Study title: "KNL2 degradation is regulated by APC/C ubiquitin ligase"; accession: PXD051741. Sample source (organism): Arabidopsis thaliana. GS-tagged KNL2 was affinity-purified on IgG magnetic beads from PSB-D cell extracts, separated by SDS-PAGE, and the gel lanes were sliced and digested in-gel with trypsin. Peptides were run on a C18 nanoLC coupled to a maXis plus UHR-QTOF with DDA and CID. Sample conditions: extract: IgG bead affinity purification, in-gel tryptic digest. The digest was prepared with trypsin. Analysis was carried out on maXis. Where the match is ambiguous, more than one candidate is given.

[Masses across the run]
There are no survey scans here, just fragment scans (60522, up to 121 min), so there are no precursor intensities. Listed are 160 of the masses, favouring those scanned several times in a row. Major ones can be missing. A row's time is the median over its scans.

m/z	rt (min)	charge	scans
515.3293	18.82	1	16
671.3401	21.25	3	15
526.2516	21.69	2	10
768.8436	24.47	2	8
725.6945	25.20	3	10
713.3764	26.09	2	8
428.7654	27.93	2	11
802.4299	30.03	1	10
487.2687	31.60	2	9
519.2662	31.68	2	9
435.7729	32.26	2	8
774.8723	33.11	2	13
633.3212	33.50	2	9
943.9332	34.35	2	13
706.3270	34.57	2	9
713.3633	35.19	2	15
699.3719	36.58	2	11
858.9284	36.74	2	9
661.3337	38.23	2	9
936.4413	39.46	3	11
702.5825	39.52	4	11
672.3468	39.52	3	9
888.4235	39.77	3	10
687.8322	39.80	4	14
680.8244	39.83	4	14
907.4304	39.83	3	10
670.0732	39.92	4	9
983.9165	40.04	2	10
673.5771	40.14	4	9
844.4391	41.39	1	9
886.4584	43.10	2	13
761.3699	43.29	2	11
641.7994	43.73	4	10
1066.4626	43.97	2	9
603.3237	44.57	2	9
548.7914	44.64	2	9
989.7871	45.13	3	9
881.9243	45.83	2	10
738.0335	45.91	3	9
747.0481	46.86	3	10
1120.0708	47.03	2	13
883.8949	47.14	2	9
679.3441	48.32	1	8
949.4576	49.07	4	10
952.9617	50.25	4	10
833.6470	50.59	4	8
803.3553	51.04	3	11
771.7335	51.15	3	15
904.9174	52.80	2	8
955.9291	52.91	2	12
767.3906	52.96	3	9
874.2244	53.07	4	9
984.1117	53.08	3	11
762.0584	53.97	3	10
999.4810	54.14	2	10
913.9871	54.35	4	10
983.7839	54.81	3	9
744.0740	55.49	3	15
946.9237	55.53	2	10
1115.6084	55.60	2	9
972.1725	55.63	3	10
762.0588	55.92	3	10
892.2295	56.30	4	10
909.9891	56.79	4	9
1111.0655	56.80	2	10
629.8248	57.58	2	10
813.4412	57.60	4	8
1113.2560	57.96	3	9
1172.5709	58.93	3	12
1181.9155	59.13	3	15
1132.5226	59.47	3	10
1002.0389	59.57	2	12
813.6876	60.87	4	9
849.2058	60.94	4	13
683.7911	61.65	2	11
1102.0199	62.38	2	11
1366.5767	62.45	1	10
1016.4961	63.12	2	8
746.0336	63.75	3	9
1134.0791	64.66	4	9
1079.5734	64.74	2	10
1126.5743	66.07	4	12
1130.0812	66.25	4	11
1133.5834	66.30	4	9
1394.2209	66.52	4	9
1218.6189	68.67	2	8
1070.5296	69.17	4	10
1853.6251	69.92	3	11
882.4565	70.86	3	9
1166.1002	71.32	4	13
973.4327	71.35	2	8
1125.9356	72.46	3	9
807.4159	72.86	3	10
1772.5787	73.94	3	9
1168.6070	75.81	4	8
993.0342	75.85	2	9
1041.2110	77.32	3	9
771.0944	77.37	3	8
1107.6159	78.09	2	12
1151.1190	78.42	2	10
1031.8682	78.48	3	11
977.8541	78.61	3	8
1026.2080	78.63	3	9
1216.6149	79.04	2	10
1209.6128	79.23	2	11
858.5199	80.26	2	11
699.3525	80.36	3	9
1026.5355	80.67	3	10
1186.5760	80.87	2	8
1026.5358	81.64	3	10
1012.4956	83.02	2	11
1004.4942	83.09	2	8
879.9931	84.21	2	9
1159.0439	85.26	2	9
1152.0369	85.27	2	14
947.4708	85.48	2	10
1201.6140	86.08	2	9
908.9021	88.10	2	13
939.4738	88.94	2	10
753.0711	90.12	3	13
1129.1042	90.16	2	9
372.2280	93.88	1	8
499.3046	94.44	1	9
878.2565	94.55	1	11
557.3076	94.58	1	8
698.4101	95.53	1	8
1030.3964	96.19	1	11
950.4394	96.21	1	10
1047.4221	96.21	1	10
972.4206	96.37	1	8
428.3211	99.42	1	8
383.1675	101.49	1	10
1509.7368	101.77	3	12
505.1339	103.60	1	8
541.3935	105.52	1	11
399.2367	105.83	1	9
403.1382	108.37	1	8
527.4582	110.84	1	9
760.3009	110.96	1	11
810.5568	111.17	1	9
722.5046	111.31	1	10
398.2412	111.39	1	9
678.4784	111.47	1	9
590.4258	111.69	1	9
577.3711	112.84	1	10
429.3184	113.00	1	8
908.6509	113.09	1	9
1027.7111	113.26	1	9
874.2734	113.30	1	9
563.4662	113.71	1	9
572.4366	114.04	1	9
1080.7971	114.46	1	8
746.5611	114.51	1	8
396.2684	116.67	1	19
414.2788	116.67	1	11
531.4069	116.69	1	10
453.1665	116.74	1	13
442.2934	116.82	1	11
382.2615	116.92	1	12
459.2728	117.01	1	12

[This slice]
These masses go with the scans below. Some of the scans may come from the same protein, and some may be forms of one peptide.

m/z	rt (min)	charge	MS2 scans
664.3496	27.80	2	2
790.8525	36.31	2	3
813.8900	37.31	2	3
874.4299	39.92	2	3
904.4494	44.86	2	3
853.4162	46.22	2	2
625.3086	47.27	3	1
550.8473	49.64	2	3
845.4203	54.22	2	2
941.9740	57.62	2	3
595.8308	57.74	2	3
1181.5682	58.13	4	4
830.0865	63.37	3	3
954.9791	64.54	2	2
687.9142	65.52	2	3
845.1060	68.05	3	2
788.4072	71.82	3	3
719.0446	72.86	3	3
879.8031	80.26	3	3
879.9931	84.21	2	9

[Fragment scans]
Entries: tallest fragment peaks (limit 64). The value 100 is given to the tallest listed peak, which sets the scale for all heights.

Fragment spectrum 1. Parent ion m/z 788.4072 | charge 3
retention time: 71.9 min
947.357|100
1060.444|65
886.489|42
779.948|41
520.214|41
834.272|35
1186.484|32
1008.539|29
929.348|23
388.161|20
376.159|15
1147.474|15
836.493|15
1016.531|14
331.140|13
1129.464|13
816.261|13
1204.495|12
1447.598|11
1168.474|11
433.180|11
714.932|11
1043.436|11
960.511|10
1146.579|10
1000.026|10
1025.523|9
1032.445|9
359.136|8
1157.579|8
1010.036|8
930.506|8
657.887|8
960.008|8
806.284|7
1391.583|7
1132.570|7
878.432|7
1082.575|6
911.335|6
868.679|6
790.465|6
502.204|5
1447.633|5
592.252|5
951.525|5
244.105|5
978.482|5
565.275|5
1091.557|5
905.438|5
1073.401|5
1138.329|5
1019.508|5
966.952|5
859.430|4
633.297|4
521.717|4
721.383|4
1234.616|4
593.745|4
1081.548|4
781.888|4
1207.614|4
Candidate: AELMM[Oxidation]PYAQHLLQFVELVSK 55%
Fragment matches: 592.252 is b5+, 886.489 is y15++, 960.008 is y16++, 960.511 is y16++ isotope, 1016.531 is y17-H2O++, 1025.523 is y17++, 1146.579 is y19++

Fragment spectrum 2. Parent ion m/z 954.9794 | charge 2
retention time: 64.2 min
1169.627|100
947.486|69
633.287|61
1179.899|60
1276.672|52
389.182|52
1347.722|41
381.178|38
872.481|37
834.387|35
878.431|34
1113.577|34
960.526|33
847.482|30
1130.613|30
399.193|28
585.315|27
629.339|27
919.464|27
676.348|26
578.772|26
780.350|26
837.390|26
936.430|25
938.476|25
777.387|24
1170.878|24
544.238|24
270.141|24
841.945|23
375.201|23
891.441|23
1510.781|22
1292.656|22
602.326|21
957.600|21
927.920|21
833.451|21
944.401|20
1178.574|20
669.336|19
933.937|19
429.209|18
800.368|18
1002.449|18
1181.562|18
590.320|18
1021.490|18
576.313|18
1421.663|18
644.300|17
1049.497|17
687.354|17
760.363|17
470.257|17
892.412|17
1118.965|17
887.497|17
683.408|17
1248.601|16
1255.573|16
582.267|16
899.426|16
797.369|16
Candidate: [Delta:H(2)C(2)]-EAATYAFGSILEGPTIDK 40%
Fragment matches: 270.141 is a3+, 381.178 is b4-H2O+, 399.193 is b4+, 544.238 is b5-H2O+, 633.287 is b6+, 780.350 is b7+, 837.390 is b8+, 841.945 is y16++, 872.481 is y8+, 1276.672 is y12+, 1347.722 is y13+, 1510.781 is y14+

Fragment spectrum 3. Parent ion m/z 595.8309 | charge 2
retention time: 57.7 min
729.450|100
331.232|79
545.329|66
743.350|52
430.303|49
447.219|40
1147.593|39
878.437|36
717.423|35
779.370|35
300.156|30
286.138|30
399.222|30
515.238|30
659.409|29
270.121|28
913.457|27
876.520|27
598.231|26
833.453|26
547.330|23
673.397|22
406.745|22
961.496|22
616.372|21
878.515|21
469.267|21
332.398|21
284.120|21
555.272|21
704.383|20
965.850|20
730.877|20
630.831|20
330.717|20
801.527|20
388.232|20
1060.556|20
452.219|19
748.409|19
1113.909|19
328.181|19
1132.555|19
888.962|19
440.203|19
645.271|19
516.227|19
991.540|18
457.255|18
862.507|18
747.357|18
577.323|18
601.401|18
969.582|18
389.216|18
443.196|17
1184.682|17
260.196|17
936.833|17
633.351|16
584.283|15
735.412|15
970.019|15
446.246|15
Candidate: QWFAIDVALK 99%
Fragment matches: 260.196 is y2+, 286.138 is internal-DVA, 300.156 is internal-AID, 331.232 is y3+, 399.222 is internal-AIDV, 430.303 is y4+, 515.238 is b4-H2O+, 516.227 is b4-NH3+, 545.329 is y5+, 729.450 is y7+, 743.350 is b6-H2O+, 876.520 is y8+, 913.457 is b8-H2O+

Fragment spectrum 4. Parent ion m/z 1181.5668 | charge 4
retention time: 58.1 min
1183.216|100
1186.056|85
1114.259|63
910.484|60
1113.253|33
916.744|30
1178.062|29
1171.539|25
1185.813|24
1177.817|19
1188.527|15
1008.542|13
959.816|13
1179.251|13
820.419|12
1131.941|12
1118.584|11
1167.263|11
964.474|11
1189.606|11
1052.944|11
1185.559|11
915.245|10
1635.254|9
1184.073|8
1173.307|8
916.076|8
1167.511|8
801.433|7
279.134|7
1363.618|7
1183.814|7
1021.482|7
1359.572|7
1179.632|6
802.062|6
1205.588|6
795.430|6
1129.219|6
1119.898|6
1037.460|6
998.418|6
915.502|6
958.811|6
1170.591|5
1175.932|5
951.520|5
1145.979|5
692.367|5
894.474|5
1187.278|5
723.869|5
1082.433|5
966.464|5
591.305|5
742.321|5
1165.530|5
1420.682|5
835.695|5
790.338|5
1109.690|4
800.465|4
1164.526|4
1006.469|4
Candidate: unknown

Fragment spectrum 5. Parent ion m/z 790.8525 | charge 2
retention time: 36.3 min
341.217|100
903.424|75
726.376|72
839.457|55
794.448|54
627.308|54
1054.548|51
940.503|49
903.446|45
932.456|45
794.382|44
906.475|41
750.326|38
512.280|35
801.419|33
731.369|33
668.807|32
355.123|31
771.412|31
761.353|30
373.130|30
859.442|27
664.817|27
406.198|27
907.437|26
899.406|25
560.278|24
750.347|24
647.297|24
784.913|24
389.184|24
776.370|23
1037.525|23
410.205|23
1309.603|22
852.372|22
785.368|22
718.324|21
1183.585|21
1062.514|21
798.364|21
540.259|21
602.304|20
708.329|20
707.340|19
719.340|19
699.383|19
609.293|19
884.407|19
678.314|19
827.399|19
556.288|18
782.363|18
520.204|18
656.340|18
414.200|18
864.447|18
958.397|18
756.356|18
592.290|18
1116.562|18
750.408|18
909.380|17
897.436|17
Candidate: EENFEMLQQQER 90%
Fragment matches: 355.123 is b3-H2O+, 373.130 is b3+, 520.204 is b4+, 560.278 is y4+, 801.419 is y6+, 932.456 is y7+

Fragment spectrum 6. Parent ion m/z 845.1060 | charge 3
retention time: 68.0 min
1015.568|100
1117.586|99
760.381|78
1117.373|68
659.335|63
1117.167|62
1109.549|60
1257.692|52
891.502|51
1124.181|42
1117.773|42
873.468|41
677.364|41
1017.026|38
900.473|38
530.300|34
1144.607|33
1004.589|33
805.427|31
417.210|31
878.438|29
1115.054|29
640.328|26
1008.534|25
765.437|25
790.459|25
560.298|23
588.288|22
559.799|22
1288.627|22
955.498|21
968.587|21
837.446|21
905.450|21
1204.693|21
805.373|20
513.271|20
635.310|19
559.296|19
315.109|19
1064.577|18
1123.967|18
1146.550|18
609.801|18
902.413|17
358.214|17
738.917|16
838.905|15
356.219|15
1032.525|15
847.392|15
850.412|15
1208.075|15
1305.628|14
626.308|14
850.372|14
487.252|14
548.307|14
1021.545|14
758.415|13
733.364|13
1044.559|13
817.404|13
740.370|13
Candidate: SVKPPIFSC[Carbamidomethyl]FGDIALAIGAHFER isolated at M+1 65%
Fragment matches: 588.288 is y4+, 659.335 is y5+, 760.381 is b14++, 838.905 is y15++, 900.473 is y8+, 1032.525 is b20-H2O++, 1109.549 is y20++, 1146.550 is b10-NH3+

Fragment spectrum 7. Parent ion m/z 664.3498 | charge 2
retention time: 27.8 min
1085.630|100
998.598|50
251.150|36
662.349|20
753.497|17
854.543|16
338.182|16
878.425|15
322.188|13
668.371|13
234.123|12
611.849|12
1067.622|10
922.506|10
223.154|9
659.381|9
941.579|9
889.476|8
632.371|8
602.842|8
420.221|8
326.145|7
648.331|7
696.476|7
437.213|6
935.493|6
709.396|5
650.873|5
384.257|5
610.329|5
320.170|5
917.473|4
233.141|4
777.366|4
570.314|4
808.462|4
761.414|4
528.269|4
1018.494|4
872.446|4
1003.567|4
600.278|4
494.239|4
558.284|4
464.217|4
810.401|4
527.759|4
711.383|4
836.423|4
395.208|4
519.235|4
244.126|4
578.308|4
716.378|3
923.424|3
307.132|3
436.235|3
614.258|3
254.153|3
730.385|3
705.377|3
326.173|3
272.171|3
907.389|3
Candidate: STHIQLLDGSTR 90%
Fragment matches: 326.145 is b3+, 420.221 is y4+, 436.235 is y8-H2O++, 570.314 is y10++, 648.331 is y6+, 761.414 is y7+, 872.446 is y8-NH3+, 889.476 is y8+

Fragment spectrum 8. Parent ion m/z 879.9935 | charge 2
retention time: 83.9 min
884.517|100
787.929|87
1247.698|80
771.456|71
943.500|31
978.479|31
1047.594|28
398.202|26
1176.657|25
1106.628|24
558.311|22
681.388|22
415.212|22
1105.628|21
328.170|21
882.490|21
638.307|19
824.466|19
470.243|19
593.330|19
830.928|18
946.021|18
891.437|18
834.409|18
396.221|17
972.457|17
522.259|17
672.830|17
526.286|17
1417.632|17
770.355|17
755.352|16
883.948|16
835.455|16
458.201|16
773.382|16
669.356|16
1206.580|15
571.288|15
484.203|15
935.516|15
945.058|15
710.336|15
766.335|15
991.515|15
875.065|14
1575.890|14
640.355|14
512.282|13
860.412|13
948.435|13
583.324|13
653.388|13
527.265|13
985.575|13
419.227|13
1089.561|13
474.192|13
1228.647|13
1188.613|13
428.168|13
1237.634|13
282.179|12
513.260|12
Candidate: LAPMVAAGLEFLLNATK 90%
Fragment matches: 282.179 is b3+, 470.243 is internal-PMVAA, 512.282 is b5+, 527.265 is internal-PMVAAG, 583.324 is b6+, 787.929 is y15++, 824.466 is b9+, 935.516 is y8+, 1105.628 is y10+, 1106.628 is y10+ isotope, 1176.657 is y11+, 1247.698 is y12+

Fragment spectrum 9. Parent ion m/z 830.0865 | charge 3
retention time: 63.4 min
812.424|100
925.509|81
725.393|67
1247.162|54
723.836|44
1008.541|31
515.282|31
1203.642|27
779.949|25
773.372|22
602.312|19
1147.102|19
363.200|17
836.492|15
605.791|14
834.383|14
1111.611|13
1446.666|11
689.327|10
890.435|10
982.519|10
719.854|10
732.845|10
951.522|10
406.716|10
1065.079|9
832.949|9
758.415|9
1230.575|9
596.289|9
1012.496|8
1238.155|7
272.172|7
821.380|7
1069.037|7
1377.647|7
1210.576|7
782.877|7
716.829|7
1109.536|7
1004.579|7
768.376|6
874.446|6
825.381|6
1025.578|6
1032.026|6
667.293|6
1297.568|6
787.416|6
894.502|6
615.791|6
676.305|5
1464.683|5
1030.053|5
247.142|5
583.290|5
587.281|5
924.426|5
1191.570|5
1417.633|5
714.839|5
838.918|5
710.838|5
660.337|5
Candidate: IFEFLHSPDSGFSVISPENLPR 90%
Fragment matches: 272.172 is y2+, 363.200 is y6++, 406.716 is y7++, 587.281 is b10++, 615.791 is b11++, 689.327 is b12++, 723.836 is b13-H2O++, 725.393 is y6+, 732.845 is b13++, 773.372 is b14-H2O++, 787.416 is b6+, 812.424 is y7+, 838.918 is b15++, 874.446 is b7+, 925.509 is y8+, 1111.611 is y10+, 1230.575 is b11+, 1377.647 is b12+, 1446.666 is b13-H2O+, 1464.683 is b13+

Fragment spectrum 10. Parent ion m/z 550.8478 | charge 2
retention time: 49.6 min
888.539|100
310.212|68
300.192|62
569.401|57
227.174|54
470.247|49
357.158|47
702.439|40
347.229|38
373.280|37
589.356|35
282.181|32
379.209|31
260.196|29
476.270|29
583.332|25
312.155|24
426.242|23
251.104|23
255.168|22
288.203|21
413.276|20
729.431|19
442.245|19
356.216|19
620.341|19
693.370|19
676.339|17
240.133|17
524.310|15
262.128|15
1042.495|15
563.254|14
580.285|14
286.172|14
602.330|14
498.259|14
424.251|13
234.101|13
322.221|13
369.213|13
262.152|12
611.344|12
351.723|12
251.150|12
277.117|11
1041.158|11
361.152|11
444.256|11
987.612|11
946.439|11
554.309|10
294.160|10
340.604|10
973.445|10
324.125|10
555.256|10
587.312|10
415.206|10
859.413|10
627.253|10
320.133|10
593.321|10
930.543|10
Candidate: IVSVLLESIK 99%
Fragment matches: 260.196 is y2+, 282.181 is b3-H2O+, 286.172 is y5-H2O++, 300.192 is b3+, 347.229 is y3+, 351.723 is y6++, 356.216 is internal-LLE, 413.276 is internal-SVLL, 476.270 is y4+, 589.356 is y5+, 702.439 is y6+, 888.539 is y8+, 987.612 is y9+

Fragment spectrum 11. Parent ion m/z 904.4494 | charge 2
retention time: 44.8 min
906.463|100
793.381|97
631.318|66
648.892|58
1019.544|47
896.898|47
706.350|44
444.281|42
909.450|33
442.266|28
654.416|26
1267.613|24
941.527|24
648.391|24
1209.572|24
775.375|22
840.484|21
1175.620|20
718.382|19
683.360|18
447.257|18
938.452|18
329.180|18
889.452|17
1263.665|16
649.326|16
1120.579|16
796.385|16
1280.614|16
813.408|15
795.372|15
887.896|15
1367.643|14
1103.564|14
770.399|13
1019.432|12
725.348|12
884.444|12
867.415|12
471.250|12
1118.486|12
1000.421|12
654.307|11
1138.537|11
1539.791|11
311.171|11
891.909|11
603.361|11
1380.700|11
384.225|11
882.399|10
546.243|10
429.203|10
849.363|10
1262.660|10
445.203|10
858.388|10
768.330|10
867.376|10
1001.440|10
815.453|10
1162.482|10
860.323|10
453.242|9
Candidate: STIDESSFTGEPLPVTK 90%
Fragment matches: 444.281 is y4+, 546.243 is b5+, 654.416 is y6+, 840.484 is y8+, 849.363 is b8-H2O+, 867.376 is b8+, 941.527 is y9+, 1175.620 is y11+, 1262.660 is y12+

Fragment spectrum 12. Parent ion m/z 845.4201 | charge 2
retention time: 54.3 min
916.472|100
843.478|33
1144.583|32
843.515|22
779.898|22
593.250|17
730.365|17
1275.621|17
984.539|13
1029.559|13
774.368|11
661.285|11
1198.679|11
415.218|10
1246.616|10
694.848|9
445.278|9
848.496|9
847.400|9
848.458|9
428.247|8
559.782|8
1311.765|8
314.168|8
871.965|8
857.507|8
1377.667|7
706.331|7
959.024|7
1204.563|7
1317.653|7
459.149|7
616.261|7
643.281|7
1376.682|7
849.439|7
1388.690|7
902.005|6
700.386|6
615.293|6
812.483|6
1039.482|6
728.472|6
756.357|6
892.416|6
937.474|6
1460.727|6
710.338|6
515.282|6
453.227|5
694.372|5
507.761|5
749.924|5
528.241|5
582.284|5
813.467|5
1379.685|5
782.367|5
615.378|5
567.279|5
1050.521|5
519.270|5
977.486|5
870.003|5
Candidate: LAETMDLPIISTDDR 99%
Fragment matches: 314.168 is b3+, 415.218 is b4+, 515.282 is y9++, 593.250 is y5+, 643.281 is b6-H2O+, 661.285 is b6+, 706.331 is y6+, 756.357 is b7-H2O+, 774.368 is b7+, 916.472 is y8+, 1029.559 is y9+, 1144.583 is y10+, 1275.621 is y11+, 1376.682 is y12+

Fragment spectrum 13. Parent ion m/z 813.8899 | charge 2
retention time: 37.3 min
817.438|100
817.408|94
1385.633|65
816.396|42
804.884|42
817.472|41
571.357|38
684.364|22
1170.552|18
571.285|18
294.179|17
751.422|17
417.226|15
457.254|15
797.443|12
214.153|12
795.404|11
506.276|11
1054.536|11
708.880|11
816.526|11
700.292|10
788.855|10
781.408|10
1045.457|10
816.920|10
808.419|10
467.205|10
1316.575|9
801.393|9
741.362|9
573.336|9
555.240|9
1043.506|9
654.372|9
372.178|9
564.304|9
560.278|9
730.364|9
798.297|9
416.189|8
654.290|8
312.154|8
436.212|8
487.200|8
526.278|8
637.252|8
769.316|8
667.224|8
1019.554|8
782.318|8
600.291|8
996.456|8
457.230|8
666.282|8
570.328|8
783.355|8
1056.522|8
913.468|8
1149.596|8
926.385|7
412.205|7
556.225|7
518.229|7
Candidate: QISEDNQQLNYFK 99%
Fragment matches: 214.153 is a2+, 294.179 is y2+, 312.154 is b3-NH3+, 555.240 is b5-H2O+, 556.225 is b5-NH3+, 571.285 is y4+, 684.364 is y5+, 741.362 is y12-NH3++, 795.404 is y6-NH3+, 804.884 is prec-H2O++, 926.385 is b8-NH3+, 1054.536 is y8+, 1170.552 is b10+, 1316.575 is b11-NH3+, 1385.633 is y11+

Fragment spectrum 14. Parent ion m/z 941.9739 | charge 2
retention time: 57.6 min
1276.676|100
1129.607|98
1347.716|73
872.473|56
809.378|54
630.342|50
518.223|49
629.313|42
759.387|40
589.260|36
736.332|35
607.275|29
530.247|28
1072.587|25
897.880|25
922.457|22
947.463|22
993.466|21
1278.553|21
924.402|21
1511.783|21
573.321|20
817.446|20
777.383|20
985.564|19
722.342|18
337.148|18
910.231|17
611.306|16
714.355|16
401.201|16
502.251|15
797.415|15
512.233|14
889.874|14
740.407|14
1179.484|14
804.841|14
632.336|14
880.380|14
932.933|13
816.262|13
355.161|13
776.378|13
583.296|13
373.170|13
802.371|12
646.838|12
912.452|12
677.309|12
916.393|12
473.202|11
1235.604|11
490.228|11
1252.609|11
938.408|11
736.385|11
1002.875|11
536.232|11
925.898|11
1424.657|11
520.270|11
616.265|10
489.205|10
Candidate: EAATYAFGSILEGPTIDK 99%
Fragment matches: 355.161 is b4-H2O+, 373.170 is b4+, 518.223 is b5-H2O+, 536.232 is b5+, 573.321 is y5+, 589.260 is b6-H2O+, 607.275 is b6+, 630.342 is y6+, 736.332 is b7-H2O+, 759.387 is y7+, 797.415 is y15-H2O++, 872.473 is y8+, 880.380 is b9-H2O+, 985.564 is y9+, 993.466 is b10-H2O+, 1072.587 is y10+, 1129.607 is y11+, 1235.604 is b12-H2O+, 1276.676 is y12+, 1347.716 is y13+

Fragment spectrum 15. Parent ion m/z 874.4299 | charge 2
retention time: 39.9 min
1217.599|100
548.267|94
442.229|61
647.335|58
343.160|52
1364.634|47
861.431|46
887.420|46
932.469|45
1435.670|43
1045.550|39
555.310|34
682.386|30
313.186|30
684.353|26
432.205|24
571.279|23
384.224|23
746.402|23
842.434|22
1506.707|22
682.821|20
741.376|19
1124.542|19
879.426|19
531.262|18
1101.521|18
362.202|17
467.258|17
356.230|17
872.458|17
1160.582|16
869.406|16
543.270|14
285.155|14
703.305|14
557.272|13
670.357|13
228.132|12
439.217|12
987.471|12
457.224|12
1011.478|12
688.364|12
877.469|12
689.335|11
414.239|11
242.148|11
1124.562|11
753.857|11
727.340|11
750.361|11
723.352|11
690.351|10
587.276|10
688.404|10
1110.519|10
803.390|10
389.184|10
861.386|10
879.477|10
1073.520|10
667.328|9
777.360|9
Candidate: AAVAAM[Oxidation]GDLADVVGENTK 99%
Fragment matches: 242.148 is b3+, 313.186 is b4+, 356.230 is a5+, 362.202 is y3+, 384.224 is b5+, 389.184 is internal-VAAM[Oxidation], 467.258 is b6-CH4SO+, 531.262 is b6+, 548.267 is y5+, 647.335 is y6+, 682.821 is y13++, 703.305 is b8+, 746.402 is y7+, 753.857 is y15++, 803.390 is y16++, 842.434 is prec-CH4SO++, 861.431 is y8+, 887.420 is b10+, 932.469 is y9+, 1045.550 is y10+, 1073.520 is a12+, 1101.521 is b12+, 1160.582 is y11+, 1217.599 is y12+, 1364.634 is y13+, 1435.670 is y14+, 1506.707 is y15+

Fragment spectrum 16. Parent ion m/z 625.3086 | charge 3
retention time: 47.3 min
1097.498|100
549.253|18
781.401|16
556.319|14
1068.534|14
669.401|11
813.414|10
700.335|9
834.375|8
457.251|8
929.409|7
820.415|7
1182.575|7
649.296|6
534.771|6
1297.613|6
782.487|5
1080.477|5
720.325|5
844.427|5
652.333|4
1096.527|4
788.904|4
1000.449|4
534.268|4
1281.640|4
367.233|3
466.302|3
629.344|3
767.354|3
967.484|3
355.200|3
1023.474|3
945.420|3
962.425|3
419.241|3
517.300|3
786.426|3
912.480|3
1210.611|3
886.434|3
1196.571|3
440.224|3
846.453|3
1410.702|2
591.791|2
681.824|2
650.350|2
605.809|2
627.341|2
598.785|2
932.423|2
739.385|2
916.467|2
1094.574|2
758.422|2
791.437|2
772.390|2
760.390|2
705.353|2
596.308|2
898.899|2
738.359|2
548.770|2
Candidate: DDMKPIIVQNADDIMR 90%
Fragment matches: 419.241 is y3+, 534.268 is y4+, 649.296 is y5+, 700.335 is b6+, 720.325 is y6+, 813.414 is b7+, 834.375 is y7+, 912.480 is b8+, 962.425 is y8+

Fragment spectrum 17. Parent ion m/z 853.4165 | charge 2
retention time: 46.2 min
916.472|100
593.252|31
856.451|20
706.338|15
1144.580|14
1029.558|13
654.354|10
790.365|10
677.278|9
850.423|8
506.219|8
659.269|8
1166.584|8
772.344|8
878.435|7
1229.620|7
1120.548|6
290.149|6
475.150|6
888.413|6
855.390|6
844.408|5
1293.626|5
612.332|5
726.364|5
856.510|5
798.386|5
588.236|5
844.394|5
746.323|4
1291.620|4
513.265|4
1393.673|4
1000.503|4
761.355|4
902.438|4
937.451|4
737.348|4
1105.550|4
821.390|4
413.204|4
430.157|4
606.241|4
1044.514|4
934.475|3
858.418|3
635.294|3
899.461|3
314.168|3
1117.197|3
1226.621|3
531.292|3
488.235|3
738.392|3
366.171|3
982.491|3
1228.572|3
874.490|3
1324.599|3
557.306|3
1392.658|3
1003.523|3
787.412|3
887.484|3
Relative to scan 12, this peptide measures about 15.99 Da heavier. Shared peaks include scan 12's b3+, y5+, y6+, y8+, y9+ and y10+. Shifted by that mass: scan 12's b6+ to 677.278, b7+ to 790.365, y11+ to 1291.620, y12+ to 1392.658.
Candidate: LAETM[Oxidation]DLPIISTDDR 99%
Fragment matches: 290.149 is y2+, 314.168 is b3+, 506.219 is y4+, 593.252 is y5+, 659.269 is b6-H2O+, 677.278 is b6+, 706.338 is y6+, 726.364 is b7-CH4SO+, 761.355 is y13++, 772.344 is b7-H2O+, 790.365 is b7+, 844.408 is prec-H2O++, 916.472 is y8+, 982.491 is b9-H2O+, 1000.503 is b9+, 1029.558 is y9+, 1144.580 is y10+, 1291.620 is y11+, 1392.658 is y12+, 1393.673 is y12+ isotope

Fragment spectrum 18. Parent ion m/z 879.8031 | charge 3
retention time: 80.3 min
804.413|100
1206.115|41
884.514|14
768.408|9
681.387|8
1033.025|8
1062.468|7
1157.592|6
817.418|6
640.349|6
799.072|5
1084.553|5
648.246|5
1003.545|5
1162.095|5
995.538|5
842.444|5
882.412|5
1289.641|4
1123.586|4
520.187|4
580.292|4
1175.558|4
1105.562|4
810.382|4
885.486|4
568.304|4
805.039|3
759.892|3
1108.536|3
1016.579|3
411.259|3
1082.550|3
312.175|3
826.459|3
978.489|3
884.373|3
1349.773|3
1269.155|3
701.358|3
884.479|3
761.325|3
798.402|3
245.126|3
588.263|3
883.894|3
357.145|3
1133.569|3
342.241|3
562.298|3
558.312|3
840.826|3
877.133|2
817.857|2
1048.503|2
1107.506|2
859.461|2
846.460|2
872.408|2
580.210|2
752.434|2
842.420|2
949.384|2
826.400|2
Candidate: ILPFC[Carbamidomethyl]DQIMGLLIQNLQSGALHR 90%
Fragment matches: 312.175 is y2+, 520.187 is internal-PFC[Carbamidomethyl]D, 562.298 is y10++, 640.349 is y6+, 648.246 is internal-PFC[Carbamidomethyl]DQ, 761.325 is internal-PFC[Carbamidomethyl]DQI, 768.408 is y7+, 804.413 is y21+++, 995.538 is y9+, 1123.586 is y10+, 1157.592 is y20++, 1175.558 is b10+, 1206.115 is y21++, 1349.773 is y12+

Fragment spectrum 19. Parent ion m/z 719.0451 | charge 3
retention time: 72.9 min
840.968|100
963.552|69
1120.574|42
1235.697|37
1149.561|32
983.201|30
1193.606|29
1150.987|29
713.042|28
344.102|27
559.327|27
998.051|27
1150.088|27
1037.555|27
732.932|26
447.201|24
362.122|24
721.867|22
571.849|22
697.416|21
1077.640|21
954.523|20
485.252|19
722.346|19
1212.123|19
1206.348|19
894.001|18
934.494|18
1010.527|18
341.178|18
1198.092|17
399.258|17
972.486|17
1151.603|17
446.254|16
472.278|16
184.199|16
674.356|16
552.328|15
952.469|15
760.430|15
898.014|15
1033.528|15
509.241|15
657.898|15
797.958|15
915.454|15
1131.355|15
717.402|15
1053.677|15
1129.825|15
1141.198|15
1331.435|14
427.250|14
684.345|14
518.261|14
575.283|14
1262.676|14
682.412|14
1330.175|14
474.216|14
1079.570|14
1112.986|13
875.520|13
Candidate: C[Carbamidomethyl]SNLSEASSIIAHLLPAIMK 90%
Fragment matches: 344.102 is b3-H2O+, 559.327 is y5+, 697.416 is y13++, 713.042 is prec-H2O+++, 732.932 is y14++, 840.968 is y16++, 998.051 is y19++

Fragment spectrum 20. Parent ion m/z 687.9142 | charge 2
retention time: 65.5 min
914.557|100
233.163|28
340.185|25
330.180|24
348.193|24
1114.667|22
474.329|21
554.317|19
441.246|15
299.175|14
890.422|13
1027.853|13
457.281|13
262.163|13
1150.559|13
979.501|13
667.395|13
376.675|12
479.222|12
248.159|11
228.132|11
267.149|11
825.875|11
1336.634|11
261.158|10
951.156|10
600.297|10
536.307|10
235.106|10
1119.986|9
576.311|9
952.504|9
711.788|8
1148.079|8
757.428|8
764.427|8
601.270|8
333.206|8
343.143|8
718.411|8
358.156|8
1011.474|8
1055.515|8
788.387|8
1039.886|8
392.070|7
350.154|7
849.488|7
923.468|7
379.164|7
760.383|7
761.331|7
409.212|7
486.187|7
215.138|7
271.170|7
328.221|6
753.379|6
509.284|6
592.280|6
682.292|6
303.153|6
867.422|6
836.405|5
Candidate: IFSLPELTLITK 90%
Fragment matches: 233.163 is a2+, 248.159 is y2+, 261.158 is b2+, 328.221 is internal-LTL, 330.180 is b3-H2O+, 340.185 is internal-LPE, 348.193 is b3+, 474.329 is y4+, 554.317 is internal-PELTL, 914.557 is y8+, 1114.667 is y10+

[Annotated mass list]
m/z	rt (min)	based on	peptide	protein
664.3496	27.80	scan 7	STHIQLLDGSTR	ECA4
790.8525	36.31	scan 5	EENFEMLQQQER	SGS3
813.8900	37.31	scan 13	QISEDNQQLNYFK	SGS3
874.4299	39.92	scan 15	AAVAAM[Oxidation]GDLADVVGENTK	Importin N-terminal domain-containing protein (A0A654F5A9)
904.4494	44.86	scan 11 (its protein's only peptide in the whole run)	STIDESSFTGEPLPVTK	PAA1 (rests on one peptide)
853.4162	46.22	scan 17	LAETM[Oxidation]DLPIISTDDR	Importin N-terminal domain-containing protein (A0A654F5A9)
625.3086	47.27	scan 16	DDMKPIIVQNADDIMR	Importin N-terminal domain-containing protein (A0A654F5A9)
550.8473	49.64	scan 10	IVSVLLESIK	Importin N-terminal domain-containing protein (A0A654F5A9)
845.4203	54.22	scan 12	LAETMDLPIISTDDR	Importin N-terminal domain-containing protein (A0A654F5A9)
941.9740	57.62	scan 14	EAATYAFGSILEGPTIDK	Importin N-terminal domain-containing protein (A0A654F5A9)
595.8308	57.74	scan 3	QWFAIDVALK	Importin N-terminal domain-containing protein (A0A654F5A9)
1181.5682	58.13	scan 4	unlabelled	-
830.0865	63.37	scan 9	IFEFLHSPDSGFSVISPENLPR	Importin N-terminal domain-containing protein (A0A654F5A9)
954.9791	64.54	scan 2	[Delta:H(2)C(2)]-EAATYAFGSILEGPTIDK (only a guess)	Importin N-terminal domain-containing protein (A0A654F5A9), if the peptide is right
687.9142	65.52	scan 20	IFSLPELTLITK	DDB1A
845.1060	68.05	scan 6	SVKPPIFSC[Carbamidomethyl]FGDIALAIGAHFER isolated at M+1 (uncertain)	Importin N-terminal domain-containing protein (A0A654F5A9), if the peptide is right
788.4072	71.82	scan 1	AELMM[Oxidation]PYAQHLLQFVELVSK (uncertain)	Importin N-terminal domain-containing protein (A0A654F5A9), if the peptide is right
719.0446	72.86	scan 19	C[Carbamidomethyl]SNLSEASSIIAHLLPAIMK	Importin N-terminal domain-containing protein (A0A654F5A9)
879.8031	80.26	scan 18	ILPFC[Carbamidomethyl]DQIMGLLIQNLQSGALHR	Importin N-terminal domain-containing protein (A0A654F5A9)
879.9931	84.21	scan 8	LAPMVAAGLEFLLNATK	Importin N-terminal domain-containing protein (A0A654F5A9)

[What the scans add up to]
- Scans 3, 8, 9, 10, 12, 14, 15, 16, 17, 18 and 19: 10 peptides of Importin N-terminal domain-containing protein (AN1_LOCUS12188, A0A654F5A9). These scans cover residues 81-90, 386-420, 437-468, 537-556, 558-572, 597-612, 686-708 and 815-832 of its 872 residues. Scans 1, 2 and 6 may belong here too.
- Scans 5 and 13: 2 peptides of Protein SUPPRESSOR OF GENE SILENCING 3 (SGS3, Q9LDX1). These scans cover residues 440-452 and 523-534 of its 625 residues.